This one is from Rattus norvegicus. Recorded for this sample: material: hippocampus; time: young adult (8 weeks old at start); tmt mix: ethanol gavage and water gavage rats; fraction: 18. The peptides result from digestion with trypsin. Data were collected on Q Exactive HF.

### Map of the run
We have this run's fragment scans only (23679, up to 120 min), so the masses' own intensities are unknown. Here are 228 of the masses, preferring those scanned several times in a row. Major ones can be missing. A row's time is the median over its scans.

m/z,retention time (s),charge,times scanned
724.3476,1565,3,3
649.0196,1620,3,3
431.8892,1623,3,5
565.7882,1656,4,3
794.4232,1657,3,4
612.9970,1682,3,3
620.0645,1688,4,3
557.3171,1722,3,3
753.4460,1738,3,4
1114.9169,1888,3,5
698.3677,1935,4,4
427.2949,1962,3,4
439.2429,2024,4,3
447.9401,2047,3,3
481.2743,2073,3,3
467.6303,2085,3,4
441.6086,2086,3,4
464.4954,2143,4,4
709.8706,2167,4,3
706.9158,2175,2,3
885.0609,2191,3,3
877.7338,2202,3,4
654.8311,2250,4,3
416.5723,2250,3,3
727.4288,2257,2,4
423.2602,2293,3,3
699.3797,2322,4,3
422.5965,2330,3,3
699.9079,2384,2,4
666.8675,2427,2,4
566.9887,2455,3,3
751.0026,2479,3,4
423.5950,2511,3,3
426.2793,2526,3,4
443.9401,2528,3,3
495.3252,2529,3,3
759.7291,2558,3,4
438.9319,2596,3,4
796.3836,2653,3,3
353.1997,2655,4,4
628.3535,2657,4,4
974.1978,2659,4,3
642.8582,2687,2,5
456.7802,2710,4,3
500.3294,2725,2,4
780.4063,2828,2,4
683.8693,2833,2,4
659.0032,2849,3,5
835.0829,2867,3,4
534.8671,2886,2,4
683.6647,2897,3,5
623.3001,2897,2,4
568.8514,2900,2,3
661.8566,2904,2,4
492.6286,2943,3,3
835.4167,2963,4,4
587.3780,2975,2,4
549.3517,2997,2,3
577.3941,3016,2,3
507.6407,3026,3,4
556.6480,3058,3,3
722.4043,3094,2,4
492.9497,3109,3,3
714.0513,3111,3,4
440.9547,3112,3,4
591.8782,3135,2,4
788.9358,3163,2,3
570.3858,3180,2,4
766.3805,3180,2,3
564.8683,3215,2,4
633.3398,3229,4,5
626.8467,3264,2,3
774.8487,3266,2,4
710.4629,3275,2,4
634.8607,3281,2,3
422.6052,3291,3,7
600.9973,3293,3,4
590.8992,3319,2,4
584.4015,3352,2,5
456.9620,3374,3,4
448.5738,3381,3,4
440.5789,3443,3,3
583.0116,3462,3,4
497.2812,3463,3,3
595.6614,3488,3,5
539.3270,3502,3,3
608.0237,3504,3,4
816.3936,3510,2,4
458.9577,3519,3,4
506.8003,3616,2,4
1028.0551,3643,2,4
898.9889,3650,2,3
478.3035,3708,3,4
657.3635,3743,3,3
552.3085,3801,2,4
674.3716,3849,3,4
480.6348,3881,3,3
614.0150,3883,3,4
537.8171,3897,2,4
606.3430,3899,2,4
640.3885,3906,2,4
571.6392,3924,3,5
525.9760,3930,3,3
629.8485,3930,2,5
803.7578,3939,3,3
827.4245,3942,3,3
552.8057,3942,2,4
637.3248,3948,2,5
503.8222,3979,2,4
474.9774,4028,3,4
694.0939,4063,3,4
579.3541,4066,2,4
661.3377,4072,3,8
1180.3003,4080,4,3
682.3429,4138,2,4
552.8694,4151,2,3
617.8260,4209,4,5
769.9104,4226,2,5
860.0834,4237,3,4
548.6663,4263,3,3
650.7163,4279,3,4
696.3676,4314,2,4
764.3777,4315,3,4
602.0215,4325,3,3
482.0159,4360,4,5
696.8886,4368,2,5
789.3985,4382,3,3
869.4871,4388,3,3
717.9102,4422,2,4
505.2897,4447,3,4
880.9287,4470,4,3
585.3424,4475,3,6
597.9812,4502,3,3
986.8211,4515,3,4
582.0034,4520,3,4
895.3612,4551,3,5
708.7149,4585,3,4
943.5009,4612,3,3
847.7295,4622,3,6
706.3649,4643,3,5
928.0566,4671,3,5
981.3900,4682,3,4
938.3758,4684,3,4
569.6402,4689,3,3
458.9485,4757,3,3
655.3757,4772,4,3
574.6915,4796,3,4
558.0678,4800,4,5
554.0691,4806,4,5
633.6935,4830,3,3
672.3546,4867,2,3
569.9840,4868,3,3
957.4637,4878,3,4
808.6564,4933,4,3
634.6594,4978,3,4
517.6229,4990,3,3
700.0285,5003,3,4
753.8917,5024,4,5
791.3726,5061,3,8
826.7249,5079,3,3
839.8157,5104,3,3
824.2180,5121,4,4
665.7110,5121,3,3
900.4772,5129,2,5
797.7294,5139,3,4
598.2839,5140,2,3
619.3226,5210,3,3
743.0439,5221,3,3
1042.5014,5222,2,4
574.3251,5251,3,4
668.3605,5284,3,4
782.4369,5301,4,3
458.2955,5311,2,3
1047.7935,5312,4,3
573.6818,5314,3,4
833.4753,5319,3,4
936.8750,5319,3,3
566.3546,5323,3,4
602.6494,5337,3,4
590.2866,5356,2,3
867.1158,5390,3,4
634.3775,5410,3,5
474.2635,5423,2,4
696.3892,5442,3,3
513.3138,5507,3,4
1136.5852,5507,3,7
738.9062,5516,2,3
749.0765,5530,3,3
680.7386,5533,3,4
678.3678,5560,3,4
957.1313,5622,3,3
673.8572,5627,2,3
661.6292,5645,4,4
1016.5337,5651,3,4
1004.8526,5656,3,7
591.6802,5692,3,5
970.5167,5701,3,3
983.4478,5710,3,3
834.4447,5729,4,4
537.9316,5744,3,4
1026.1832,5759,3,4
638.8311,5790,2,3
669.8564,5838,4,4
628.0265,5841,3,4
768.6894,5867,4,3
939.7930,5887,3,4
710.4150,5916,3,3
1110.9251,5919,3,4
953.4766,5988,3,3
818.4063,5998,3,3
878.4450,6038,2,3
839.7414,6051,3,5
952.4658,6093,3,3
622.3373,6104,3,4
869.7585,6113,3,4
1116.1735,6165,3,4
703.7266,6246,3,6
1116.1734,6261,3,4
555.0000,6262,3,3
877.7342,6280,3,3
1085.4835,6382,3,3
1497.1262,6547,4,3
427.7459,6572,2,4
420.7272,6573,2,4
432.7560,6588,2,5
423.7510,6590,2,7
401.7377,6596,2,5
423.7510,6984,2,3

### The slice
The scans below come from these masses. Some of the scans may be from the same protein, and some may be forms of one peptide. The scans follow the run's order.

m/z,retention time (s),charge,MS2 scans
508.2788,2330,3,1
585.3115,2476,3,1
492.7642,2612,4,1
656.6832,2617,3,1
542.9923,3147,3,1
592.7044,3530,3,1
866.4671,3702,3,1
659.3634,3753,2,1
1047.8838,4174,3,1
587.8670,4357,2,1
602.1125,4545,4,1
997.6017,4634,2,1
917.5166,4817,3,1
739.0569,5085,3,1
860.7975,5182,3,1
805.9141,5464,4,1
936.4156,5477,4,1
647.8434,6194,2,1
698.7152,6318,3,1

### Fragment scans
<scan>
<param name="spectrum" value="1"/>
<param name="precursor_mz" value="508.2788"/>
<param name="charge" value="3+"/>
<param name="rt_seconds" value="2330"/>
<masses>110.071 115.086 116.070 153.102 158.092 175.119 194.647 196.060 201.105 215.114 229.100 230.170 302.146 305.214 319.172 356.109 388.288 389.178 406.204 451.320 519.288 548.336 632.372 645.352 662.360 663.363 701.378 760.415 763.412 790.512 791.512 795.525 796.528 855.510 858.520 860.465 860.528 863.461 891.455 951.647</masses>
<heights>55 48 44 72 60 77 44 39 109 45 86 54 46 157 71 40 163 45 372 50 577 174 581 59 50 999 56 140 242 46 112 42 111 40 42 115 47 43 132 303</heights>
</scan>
First choice: K[TMTpro]DDPMLLSSGR
Certainty: 0.90
Lower-ranked matches: [TMTpro]-KDDPMLLSSGR, 0.05
Positional isomers that this scan does not fully resolve.
Source protein: Protein-L-isoaspartate(D-aspartate) O-methyltransferase (Pcmt1, P22062)
Peak assignments for the first candidate: 175.119 = y1, 319.172 = y3, 406.204 = y4, 519.288 = y5, 632.372 = y6, 763.412 = y7, 860.465 = y8, 548.336 = b2, 663.363 = b3, 760.415 = b4, 891.455 = b5, 158.092 = y1-17, 215.114 = y2-17, 302.146 = y3-17, 389.178 = y4-17, 645.352 = b3-18, 863.461 = a5, 201.105 = PM-28 internal, 229.100 = PM internal, 305.214 = whole tag

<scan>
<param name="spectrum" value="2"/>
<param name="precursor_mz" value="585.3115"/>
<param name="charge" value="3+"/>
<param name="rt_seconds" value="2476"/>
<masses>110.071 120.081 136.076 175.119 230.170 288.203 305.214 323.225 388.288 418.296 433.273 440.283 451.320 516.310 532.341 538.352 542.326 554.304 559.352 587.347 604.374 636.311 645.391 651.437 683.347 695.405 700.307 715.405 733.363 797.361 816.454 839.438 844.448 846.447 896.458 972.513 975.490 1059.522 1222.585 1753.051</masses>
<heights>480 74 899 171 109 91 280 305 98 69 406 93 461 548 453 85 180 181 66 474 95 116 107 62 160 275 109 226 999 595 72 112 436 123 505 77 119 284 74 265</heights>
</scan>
First choice: [TMTpro]-QVYYGGVEHEIR
Certainty: 0.99
Lower-ranked matches: none
Source protein: a variant or close relative of Small G protein signaling modulator 1 (Sgsm1, A0A8I6A6E1)
Peak assignments: 175.119 = y1, 288.203 = y2, 554.304 = y4, 683.347 = y5, 839.438 = y7, 896.458 = y8, 1059.522 = y9, 1222.585 = y10, 433.273 = b1, 532.341 = b2, 695.405 = b3, 972.513 = b6, 110.071 = imm. H, 136.076 = imm. Y, 305.214 = whole tag

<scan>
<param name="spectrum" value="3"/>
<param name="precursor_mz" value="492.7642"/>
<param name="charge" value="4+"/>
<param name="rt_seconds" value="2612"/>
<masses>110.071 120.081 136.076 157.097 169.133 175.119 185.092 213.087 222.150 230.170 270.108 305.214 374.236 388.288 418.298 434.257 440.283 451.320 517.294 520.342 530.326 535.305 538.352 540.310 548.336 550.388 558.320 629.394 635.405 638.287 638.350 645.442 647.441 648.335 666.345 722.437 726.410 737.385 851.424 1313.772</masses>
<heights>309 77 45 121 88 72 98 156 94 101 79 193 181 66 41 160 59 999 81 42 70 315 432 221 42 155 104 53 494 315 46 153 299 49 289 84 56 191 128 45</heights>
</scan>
First choice: [TMTpro]-ETMANNSGPDPVK[TMTpro]
Certainty: 0.99
Lower-ranked matches: none
Source protein: MAP7 domain-containing protein 1 (Map7d1, A0A8I5ZM56)
Peak assignments: 451.320 = y1, 550.388 = y2, 647.441 = y3, 434.257 = b1, 535.305 = b2, 666.345 = b3, 737.385 = b4, 851.424 = b5, 517.294 = b2-18, 648.335 = b3-18, 638.350 = a3, 185.092 = PD-28 internal, 213.087 = PD internal, 270.108 = GPD internal, 305.214 = whole tag

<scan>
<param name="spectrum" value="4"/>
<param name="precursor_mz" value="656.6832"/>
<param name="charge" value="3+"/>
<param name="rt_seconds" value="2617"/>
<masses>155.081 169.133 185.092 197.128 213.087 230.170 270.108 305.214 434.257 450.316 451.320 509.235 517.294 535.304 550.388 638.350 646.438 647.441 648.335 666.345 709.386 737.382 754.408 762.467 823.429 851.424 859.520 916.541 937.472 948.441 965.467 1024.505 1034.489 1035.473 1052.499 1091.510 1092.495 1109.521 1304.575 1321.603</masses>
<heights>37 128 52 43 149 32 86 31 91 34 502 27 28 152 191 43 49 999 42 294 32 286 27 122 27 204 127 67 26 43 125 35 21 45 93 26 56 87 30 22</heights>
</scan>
The same neutral mass as scan 3, in a different charge state and at about the same time. The peaks in common include that scan's b1, b2, b3, b4, b5, y1, y2 and y3.
First choice: [TMTpro]-ETMANNSGPDPVK[TMTpro]
Certainty: 0.99
Lower-ranked matches: none
Source protein: MAP7 domain-containing protein 1 (Map7d1, A0A8I5ZM56)
Peak assignments: 451.320 = y1, 550.388 = y2, 647.441 = y3, 762.467 = y4, 859.520 = y5, 916.541 = y6, 434.257 = b1, 535.304 = b2, 666.345 = b3, 737.382 = b4, 851.424 = b5, 965.467 = b6, 1052.499 = b7, 1109.521 = b8, 1321.603 = b10, 517.294 = b2-18, 648.335 = b3-18, 948.441 = b6-17, 1034.489 = b7-18, 1035.473 = b7-17, 1091.510 = b8-18, 1092.495 = b8-17, 1304.575 = b10-17, 638.350 = a3, 709.386 = a4, 823.429 = a5, 937.472 = a6, 1024.505 = a7, 155.081 = GP internal, 169.133 = PV-28 internal, 185.092 = PD-28 internal, 197.128 = PV internal, 213.087 = PD internal, 270.108 = GPD internal, 305.214 = whole tag

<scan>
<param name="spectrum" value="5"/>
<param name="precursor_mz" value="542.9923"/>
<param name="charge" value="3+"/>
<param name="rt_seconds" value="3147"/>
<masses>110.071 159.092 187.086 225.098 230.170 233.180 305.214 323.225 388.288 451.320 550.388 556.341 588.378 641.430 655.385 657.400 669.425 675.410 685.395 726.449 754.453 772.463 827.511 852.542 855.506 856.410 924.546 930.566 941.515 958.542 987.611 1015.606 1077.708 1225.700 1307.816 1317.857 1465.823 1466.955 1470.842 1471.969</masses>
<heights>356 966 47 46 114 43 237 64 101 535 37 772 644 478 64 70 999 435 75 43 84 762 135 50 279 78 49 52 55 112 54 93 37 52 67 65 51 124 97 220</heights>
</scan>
First choice: [TMTpro]-PPGIWPSHK[TMTpro]
Certainty: 0.99
Lower-ranked matches: none
Source protein: Cyclin-G-associated kinase (Gak, P97874)
Peak assignments: 451.320 = y1, 588.378 = y2, 675.410 = y3, 772.463 = y4, 958.542 = y5, 1225.700 = y8, 556.341 = b3, 669.425 = b4, 855.506 = b5, 657.400 = y3-18, 754.453 = y4-18, 941.515 = y5-17, 641.430 = a4, 827.511 = a5, 225.098 = SH internal, 110.071 = imm. H, 159.092 = imm. W, 305.214 = whole tag

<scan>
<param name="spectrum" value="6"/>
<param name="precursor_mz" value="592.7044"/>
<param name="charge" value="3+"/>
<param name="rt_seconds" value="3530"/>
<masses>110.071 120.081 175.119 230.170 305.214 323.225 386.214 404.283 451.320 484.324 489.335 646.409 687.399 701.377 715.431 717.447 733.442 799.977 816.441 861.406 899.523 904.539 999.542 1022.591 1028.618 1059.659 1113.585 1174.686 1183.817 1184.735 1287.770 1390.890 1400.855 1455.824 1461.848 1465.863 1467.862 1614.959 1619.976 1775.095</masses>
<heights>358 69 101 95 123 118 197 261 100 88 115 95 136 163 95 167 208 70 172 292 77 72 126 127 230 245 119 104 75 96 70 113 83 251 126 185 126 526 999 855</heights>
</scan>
First choice: [TMTpro]-ALIDQLK[TMTpro]PGGR
Certainty: 0.99
Lower-ranked matches: none
Source protein: Protein-L-isoaspartate(D-aspartate) O-methyltransferase (Pcmt1, P22062)
Peak assignments: 175.119 = y1, 386.214 = y4, 1059.659 = y7, 1174.686 = y8, 1287.770 = y9, 1400.855 = y10, 489.335 = b2, 717.447 = b4, 1390.890 = b7, 305.214 = whole tag

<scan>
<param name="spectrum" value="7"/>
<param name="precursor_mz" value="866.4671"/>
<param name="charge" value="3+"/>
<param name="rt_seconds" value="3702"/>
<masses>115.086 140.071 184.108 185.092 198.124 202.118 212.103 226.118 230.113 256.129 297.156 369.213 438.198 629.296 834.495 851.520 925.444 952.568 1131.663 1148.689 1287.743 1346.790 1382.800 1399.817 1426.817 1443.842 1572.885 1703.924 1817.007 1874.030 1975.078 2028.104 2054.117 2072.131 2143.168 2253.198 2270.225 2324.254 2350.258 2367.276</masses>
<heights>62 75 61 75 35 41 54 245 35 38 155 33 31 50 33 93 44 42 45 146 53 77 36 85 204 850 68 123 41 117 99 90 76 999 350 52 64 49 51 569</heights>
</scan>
First choice: QTPQAPTGLMEPPTPVTPVVQRPR
Certainty: 0.99
Lower-ranked matches: none
Source protein: Synapsin-3 (Syn3, O70441)
Peak assignments: 851.520 = y7, 952.568 = y8, 1148.689 = y10, 1346.790 = y12, 1443.842 = y13, 1572.885 = y14, 1703.924 = y15, 1817.007 = y16, 1874.030 = y17, 1975.078 = y18, 2072.131 = y19, 2143.168 = y20, 230.113 = b2, 834.495 = y7-17, 1131.663 = y10-17, 1426.817 = y13-17, 2054.117 = y19-18, 2253.198 = y21-18, 2350.258 = y22-18, 212.103 = b2-18, 438.198 = b4-17, 202.118 = a2, 198.124 = PQ-28 internal, 226.118 = PQ internal, 256.129 = PTG internal, 297.156 = PQA internal, 369.213 = PTGL internal, 629.296 = PTGLME internal

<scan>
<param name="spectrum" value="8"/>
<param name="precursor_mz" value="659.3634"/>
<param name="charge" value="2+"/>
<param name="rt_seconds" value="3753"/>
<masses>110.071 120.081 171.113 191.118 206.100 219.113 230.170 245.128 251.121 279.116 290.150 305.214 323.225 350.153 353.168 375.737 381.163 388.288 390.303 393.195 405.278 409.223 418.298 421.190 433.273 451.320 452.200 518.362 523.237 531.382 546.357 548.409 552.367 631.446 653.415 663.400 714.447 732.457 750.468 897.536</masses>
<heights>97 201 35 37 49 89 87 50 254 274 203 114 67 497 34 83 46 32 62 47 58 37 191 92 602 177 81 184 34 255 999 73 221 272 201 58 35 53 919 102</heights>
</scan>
First choice: MFAAFPTTK[TMTpro]
Certainty: 0.99
Lower-ranked matches: none
Source protein: Hemoglobin subunit alpha-1/2 (Hba1, P01946) (or a close relative)
Peak assignments: 451.320 = y1, 552.367 = y2, 653.415 = y3, 750.468 = y4, 375.737 = y4^2+, 897.536 = y5, 279.116 = b2, 350.153 = b3, 421.190 = b4, 732.457 = y4-18, 251.121 = a2, 393.195 = a4, 191.118 = FA-28 internal, 219.113 = FA internal, 245.128 = FP internal, 290.150 = FAA internal, 120.081 = imm. F, 305.214 = whole tag

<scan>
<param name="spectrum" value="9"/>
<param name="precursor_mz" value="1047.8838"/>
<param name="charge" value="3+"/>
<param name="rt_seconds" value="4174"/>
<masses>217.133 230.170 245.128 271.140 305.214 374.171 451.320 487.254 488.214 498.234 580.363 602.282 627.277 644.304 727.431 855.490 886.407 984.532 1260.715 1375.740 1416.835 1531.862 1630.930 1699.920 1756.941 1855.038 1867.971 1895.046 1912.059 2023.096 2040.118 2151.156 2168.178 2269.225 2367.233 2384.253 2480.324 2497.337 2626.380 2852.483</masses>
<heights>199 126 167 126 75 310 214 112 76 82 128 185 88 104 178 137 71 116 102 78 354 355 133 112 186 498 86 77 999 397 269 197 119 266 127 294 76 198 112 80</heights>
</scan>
First choice: VGNPFELDTQQGPQVDK[TMTpro]EQFEK[TMTpro]
Certainty: 0.90
Lower-ranked matches: none
Source protein: Aldehyde dehydrogenase X, mitochondrial (Aldh1b1, Q66HF8)
Peak assignments: 451.320 = y1, 580.363 = y2, 727.431 = y3, 855.490 = y4, 984.532 = y5, 1416.835 = y6, 1531.862 = y7, 1630.930 = y8, 271.140 = b3, 644.304 = b6, 1895.046 = y11-18, 2023.096 = y12-18, 2151.156 = y13-18, 2367.233 = y15-18, 2480.324 = y16-18, 498.234 = b5-17, 627.277 = b6-17, 374.171 = PFE internal, 487.254 = PFEL internal, 488.214 = NPFE internal, 602.282 = PFELD internal, 305.214 = whole tag

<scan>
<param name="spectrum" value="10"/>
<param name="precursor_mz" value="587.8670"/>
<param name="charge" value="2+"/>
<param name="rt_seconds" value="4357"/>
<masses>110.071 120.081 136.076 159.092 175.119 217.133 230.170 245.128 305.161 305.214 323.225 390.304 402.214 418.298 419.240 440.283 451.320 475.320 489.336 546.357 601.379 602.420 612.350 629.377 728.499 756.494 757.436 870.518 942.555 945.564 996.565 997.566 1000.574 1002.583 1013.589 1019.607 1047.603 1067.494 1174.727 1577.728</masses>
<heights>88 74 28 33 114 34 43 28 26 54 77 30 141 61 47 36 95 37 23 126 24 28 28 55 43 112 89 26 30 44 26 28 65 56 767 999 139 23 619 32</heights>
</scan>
First choice: [TMTpro]-LGAPLPFR
Certainty: 0.98
Lower-ranked matches: none
Source protein: Arrestin domain-containing protein 1 (Arrdc1, B0BNL6)
Peak assignments: 175.119 = y1, 419.240 = y3, 629.377 = y5, 757.436 = y7, 418.298 = b1, 475.320 = b2, 546.357 = b3, 756.494 = b5, 305.161 = y2-17, 402.214 = y3-17, 612.350 = y5-17, 390.304 = a1, 728.499 = a5, 1174.727 = p, 120.081 = imm. F, 305.214 = whole tag

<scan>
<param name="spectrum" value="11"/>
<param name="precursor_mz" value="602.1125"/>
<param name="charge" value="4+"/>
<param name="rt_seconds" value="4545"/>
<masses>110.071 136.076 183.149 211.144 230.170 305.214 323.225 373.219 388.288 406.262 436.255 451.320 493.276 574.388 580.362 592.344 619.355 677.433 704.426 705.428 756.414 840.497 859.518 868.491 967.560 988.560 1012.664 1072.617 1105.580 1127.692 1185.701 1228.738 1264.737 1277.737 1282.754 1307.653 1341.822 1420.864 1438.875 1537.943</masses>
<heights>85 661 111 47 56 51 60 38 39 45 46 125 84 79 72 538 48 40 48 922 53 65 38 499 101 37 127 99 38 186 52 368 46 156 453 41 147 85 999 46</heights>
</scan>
First choice: [TMTpro]-MGVIYVPLTDK[TMTpro]EK[TMTpro]
Certainty: 0.99
Lower-ranked matches: none
Source protein: Protein-L-isoaspartate(D-aspartate) O-methyltransferase (Pcmt1, P22062)
Peak assignments: 451.320 = y1, 580.362 = y2, 1012.664 = y3, 1127.692 = y4, 1228.738 = y5, 1341.822 = y6, 1438.875 = y7, 1537.943 = y8, 436.255 = b1, 493.276 = b2, 592.344 = b3, 705.428 = b4, 868.491 = b5, 967.560 = b6, 1420.864 = y7-18, 677.433 = a4, 840.497 = a5, 183.149 = PL-28 internal, 211.144 = PL internal, 859.518 = PLTDK[TMTpro] internal, 988.560 = PLTDK[TMTpro]E internal, 136.076 = imm. Y, 305.214 = whole tag

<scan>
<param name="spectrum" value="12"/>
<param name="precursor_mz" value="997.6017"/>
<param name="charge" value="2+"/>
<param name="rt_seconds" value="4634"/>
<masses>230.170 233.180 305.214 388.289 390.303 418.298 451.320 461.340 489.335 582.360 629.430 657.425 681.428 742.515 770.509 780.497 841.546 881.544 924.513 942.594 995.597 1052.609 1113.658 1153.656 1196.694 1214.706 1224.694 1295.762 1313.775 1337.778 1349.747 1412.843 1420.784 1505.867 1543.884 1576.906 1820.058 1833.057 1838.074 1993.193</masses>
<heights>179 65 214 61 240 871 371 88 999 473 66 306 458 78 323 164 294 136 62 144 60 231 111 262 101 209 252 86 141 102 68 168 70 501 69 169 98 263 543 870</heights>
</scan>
First choice: [TMTpro]-LAPALATGNTVVMK[TMTpro]
Certainty: 0.99
Lower-ranked matches: none
Source protein: Aldehyde dehydrogenase X, mitochondrial (Aldh1b1, Q66HF8)
Peak assignments: 451.320 = y1, 582.360 = y2, 681.428 = y3, 780.497 = y4, 881.544 = y5, 995.597 = y6, 1052.609 = y7, 1153.656 = y8, 1224.694 = y9, 1337.778 = y10, 1505.867 = y12, 1576.906 = y13, 418.298 = b1, 489.335 = b2, 657.425 = b4, 770.509 = b5, 841.546 = b6, 942.594 = b7, 1113.658 = b9, 1214.706 = b10, 1313.775 = b11, 1412.843 = b12, 1543.884 = b13, 1196.694 = b10-18, 1295.762 = b11-18, 390.303 = a1, 461.340 = a2, 629.430 = a4, 742.515 = a5, 305.214 = whole tag

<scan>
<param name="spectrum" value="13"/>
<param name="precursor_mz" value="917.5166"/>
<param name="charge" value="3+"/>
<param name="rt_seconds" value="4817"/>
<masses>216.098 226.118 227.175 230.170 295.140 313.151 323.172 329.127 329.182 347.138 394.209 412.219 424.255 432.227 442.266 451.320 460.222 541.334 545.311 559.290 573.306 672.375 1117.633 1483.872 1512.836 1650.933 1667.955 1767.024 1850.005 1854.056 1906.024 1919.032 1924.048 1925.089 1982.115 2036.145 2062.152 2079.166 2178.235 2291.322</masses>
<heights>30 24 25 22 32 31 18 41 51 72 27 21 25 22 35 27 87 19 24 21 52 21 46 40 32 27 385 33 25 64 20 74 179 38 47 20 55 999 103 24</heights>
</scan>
First choice: MSQLLVPGASVPSPLRPWGPQTK[TMTpro]
Certainty: 0.99
Lower-ranked matches: none
Source protein: Synapsin-3 (Syn3, O70441)
Peak assignments: 451.320 = y1, 1117.633 = y7, 1483.872 = y10, 1667.955 = y12, 1767.024 = y13, 1854.056 = y14, 1925.089 = y15, 1982.115 = y16, 2079.166 = y17, 2178.235 = y18, 2291.322 = y19, 347.138 = b3, 460.222 = b4, 573.306 = b5, 672.375 = b6, 1650.933 = y12-17, 2062.152 = y17-17, 329.127 = b3-18, 432.227 = a4, 545.311 = a5, 216.098 = SQ internal, 226.118 = PQ internal, 227.175 = LL internal, 313.151 = PGAS internal, 329.182 = SQL internal, 412.219 = PGASV internal, 442.266 = SQLL internal

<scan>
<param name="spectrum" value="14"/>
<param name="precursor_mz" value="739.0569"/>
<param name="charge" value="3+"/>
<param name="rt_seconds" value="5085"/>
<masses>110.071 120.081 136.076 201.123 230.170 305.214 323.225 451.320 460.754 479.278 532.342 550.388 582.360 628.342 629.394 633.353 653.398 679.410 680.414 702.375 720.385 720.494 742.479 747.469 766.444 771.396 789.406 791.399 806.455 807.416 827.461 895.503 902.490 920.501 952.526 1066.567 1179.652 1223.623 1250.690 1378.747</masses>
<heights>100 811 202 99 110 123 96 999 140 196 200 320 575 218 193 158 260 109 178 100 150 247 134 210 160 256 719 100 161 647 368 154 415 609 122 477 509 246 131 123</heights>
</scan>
First choice: [TMTpro]-SSPGSSLFSSFSSAMK[TMTpro]
Certainty: 0.99
Lower-ranked matches: none
Source protein: Synapsin-3 (Syn3, O70441)
Peak assignments: 451.320 = y1, 582.360 = y2, 653.398 = y3, 827.461 = y5, 479.278 = b2, 633.353 = b4, 720.385 = b5, 807.416 = b6, 920.501 = b7, 702.375 = b5-18, 789.406 = b6-18, 902.490 = b7-18, 1223.623 = b10-18, 201.123 = SL internal, 120.081 = imm. F, 305.214 = whole tag

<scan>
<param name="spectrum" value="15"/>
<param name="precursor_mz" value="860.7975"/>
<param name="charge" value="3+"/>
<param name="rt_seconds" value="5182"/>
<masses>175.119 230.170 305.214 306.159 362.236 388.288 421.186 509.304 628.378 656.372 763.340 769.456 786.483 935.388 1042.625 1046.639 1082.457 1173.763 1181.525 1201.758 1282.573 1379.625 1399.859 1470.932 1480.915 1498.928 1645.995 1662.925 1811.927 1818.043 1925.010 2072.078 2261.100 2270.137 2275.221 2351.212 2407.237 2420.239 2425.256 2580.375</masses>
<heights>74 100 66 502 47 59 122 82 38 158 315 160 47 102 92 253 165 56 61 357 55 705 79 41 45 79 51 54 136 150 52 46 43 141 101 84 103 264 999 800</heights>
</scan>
First choice: [TMTpro]-GFFIK[TMTpro]PTVFGN[Deamidated]VQDDMR
Certainty: 0.98
Lower-ranked matches: none
Source protein: Aldehyde dehydrogenase X, mitochondrial (Aldh1b1, Q66HF8)
Peak assignments: 175.119 = y1, 306.159 = y2, 421.186 = y3, 763.340 = y6, 935.388 = y8, 1082.457 = y9, 1181.525 = y10, 1282.573 = y11, 1379.625 = y12, 1811.927 = y13, 1925.010 = y14, 2072.078 = y15, 362.236 = b1, 509.304 = b2, 656.372 = b3, 769.456 = b4, 1201.758 = b5, 1399.859 = b7, 1498.928 = b8, 1645.995 = b9, 1818.043 = b11, 2275.221 = b15, 1480.915 = b8-18, 628.378 = a3, 1173.763 = a5, 1470.932 = a8, 2580.375 = p, 305.214 = whole tag

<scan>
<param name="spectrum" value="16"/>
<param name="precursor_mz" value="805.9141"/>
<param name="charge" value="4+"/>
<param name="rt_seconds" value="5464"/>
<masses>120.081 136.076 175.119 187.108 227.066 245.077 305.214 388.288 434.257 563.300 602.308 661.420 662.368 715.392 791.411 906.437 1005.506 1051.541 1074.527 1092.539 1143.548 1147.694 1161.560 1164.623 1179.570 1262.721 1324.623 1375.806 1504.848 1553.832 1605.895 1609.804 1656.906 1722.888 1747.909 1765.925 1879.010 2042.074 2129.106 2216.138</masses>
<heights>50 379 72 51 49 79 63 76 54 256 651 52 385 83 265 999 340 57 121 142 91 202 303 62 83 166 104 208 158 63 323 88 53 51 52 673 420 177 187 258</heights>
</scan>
First choice: [TMTpro]-EEVEDVSSYLC[Carbamidomethyl]TELDK[TMTpro]IPMAQR
Certainty: 0.99
Lower-ranked matches: none
Source protein: C-Jun-amino-terminal kinase-interacting protein 3 (Mapk8ip3, A6HCY7)
Peak assignments: 175.119 = y1, 602.308 = y5, 715.392 = y6, 1147.694 = y7, 1262.721 = y8, 1375.806 = y9, 1504.848 = y10, 1605.895 = y11, 1765.925 = y12, 1879.010 = y13, 2042.074 = y14, 2129.106 = y15, 2216.138 = y16, 434.257 = b1, 563.300 = b2, 662.368 = b3, 791.411 = b4, 906.437 = b5, 1005.506 = b6, 1092.539 = b7, 1179.570 = b8, 1747.909 = y12-18, 1074.527 = b7-18, 1161.560 = b8-18, 1324.623 = b9-18, 187.108 = VS internal, 227.066 = ED-18 internal, 245.077 = ED internal, 661.420 = LDK[TMTpro] internal, 136.076 = imm. Y, 305.214 = whole tag

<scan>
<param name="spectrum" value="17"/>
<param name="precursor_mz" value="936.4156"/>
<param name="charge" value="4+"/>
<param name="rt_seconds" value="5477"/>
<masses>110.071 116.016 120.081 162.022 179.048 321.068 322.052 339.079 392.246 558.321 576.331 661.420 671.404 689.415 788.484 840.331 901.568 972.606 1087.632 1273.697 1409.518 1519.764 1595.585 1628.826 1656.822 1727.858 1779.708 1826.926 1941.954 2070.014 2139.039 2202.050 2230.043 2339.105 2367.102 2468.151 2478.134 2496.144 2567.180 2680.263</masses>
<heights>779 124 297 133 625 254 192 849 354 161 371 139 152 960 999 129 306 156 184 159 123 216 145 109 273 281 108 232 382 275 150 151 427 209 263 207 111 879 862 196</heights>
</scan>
First choice: [TMTpro]-SPSIVLADADMDHAVDQC[Carbamidomethyl]HEALFFNMGQC[Carbamidomethyl]C[Carbamidomethyl]
Certainty: 0.99
Lower-ranked matches: none
Source protein: Aldehyde dehydrogenase X, mitochondrial (Aldh1b1, Q66HF8)
Peak assignments: 179.048 = y1, 339.079 = y2, 392.246 = b1, 576.331 = b3, 689.415 = b4, 788.484 = b5, 901.568 = b6, 972.606 = b7, 1087.632 = b8, 1273.697 = b10, 1519.764 = b12, 1656.822 = b13, 1727.858 = b14, 1826.926 = b15, 1941.954 = b16, 2070.014 = b17, 2230.043 = b18, 2367.102 = b19, 2496.144 = b20, 2567.180 = b21, 2680.263 = b22, 321.068 = y2-18, 558.321 = b3-18, 671.404 = b4-18, 2478.134 = b20-18, 661.420 = a4, 1628.826 = a13, 2202.050 = a18, 2339.105 = a19, 2468.151 = a20, 110.071 = imm. H, 120.081 = imm. F

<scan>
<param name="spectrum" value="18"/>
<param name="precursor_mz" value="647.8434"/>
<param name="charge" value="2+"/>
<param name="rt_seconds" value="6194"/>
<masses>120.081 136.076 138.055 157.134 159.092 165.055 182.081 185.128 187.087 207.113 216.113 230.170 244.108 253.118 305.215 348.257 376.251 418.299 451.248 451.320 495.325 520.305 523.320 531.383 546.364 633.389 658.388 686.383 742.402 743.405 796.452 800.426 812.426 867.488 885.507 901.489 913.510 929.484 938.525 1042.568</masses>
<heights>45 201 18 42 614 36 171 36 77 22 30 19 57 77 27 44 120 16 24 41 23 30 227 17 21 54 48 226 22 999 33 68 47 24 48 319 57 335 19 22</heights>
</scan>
First choice: [TMTpro]-AFYGWLAY
Certainty: 0.99
Lower-ranked matches: none
Source protein: Small G protein signaling modulator 1 (Sgsm1, A0A8I6A6E1)
Peak assignments: 182.081 = y1, 253.118 = y2, 376.251 = b1, 523.320 = b2, 686.383 = b3, 743.405 = b4, 929.484 = b5, 1042.568 = b6, 348.257 = a1, 495.325 = a2, 658.388 = a3, 901.489 = a5, 157.134 = LA-28 internal, 185.128 = LA internal, 216.113 = GW-28 internal, 244.108 = GW internal, 120.081 = imm. F, 136.076 = imm. Y, 159.092 = imm. W, 305.215 = whole tag

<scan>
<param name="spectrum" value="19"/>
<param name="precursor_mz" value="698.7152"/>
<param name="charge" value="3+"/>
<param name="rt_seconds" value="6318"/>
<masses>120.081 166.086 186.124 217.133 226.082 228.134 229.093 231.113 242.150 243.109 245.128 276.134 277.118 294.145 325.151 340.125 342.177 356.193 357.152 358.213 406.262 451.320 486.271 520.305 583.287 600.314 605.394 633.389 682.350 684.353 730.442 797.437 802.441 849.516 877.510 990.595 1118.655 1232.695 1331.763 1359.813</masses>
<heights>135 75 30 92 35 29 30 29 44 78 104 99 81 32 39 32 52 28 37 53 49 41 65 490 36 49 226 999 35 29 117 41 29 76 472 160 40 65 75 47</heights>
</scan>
First choice: [TMTpro]-TNIPFLQNVLNNQQF
Certainty: 0.99
Lower-ranked matches: none
Source protein: Pyruvate carboxylase, mitochondrial (Pc, P52873)
Peak assignments: 166.086 = y1, 294.145 = y2, 406.262 = b1, 520.305 = b2, 633.389 = b3, 730.442 = b4, 877.510 = b5, 990.595 = b6, 1118.655 = b7, 1232.695 = b8, 1331.763 = b9, 276.134 = y2-18, 277.118 = y2-17, 605.394 = a3, 849.516 = a5, 217.133 = PF-28 internal, 228.134 = NI internal, 229.093 = NN internal, 242.150 = LQ internal, 243.109 = QN internal, 245.128 = PF internal, 342.177 = QNV internal, 356.193 = LQN internal, 357.152 = NNQ internal, 358.213 = IPF internal, 486.271 = PFLQ internal, 600.314 = PFLQN internal, 120.081 = imm. F

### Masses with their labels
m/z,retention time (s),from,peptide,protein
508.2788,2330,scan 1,K[TMTpro]DDPMLLSSGR (site uncertain),Pcmt1
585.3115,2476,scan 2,[TMTpro]-QVYYGGVEHEIR,a variant or close relative of Sgsm1
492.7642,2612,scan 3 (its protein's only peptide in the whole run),[TMTpro]-ETMANNSGPDPVK[TMTpro],Map7d1 (rests on one peptide)
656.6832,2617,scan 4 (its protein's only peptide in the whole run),[TMTpro]-ETMANNSGPDPVK[TMTpro],Map7d1 (rests on one peptide)
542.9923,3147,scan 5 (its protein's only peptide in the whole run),[TMTpro]-PPGIWPSHK[TMTpro],Gak (rests on one peptide)
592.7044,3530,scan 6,[TMTpro]-ALIDQLK[TMTpro]PGGR,Pcmt1
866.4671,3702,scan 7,QTPQAPTGLMEPPTPVTPVVQRPR,Syn3
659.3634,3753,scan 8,MFAAFPTTK[TMTpro],Hba1 (or a close relative)
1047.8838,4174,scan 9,VGNPFELDTQQGPQVDK[TMTpro]EQFEK[TMTpro],Aldh1b1
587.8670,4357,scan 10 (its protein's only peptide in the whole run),[TMTpro]-LGAPLPFR,Arrdc1 (rests on one peptide)
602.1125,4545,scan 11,[TMTpro]-MGVIYVPLTDK[TMTpro]EK[TMTpro],Pcmt1
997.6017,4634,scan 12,[TMTpro]-LAPALATGNTVVMK[TMTpro],Aldh1b1
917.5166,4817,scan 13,MSQLLVPGASVPSPLRPWGPQTK[TMTpro],Syn3
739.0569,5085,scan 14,[TMTpro]-SSPGSSLFSSFSSAMK[TMTpro],Syn3
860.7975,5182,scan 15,[TMTpro]-GFFIK[TMTpro]PTVFGN[Deamidated]VQDDMR,Aldh1b1
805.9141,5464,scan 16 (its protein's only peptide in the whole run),[TMTpro]-EEVEDVSSYLC[Carbamidomethyl]TELDK[TMTpro]IPMAQR,Mapk8ip3 (rests on one peptide)
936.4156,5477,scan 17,[TMTpro]-SPSIVLADADMDHAVDQC[Carbamidomethyl]HEALFFNMGQC[Carbamidomethyl]C[Carbamidomethyl],Aldh1b1
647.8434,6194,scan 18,[TMTpro]-AFYGWLAY,Sgsm1
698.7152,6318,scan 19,[TMTpro]-TNIPFLQNVLNNQQF,Pc

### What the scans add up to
- Scans 1, 6 and 11: 3 peptides of Protein-L-isoaspartate(D-aspartate) O-methyltransferase (Pcmt1, P22062). These scans cover residues 125-135, 168-178 and 209-221 of its 227 residues.
- Scans 2 and 18: 2 peptides of Small G protein signaling modulator 1 (Sgsm1, A0A8I6A6E1) or of its close relatives.
- Scans 7, 13 and 14: 3 peptides of Synapsin-3 (Syn3, O70441). These scans cover residues 53-92 and 392-414 of its 579 residues.
- Scans 9, 12, 15 and 17: 4 peptides of Aldehyde dehydrogenase X, mitochondrial (Aldh1b1, Q66HF8). These scans cover residues 198-211, 292-321, 350-371 and 397-413 of its 519 residues.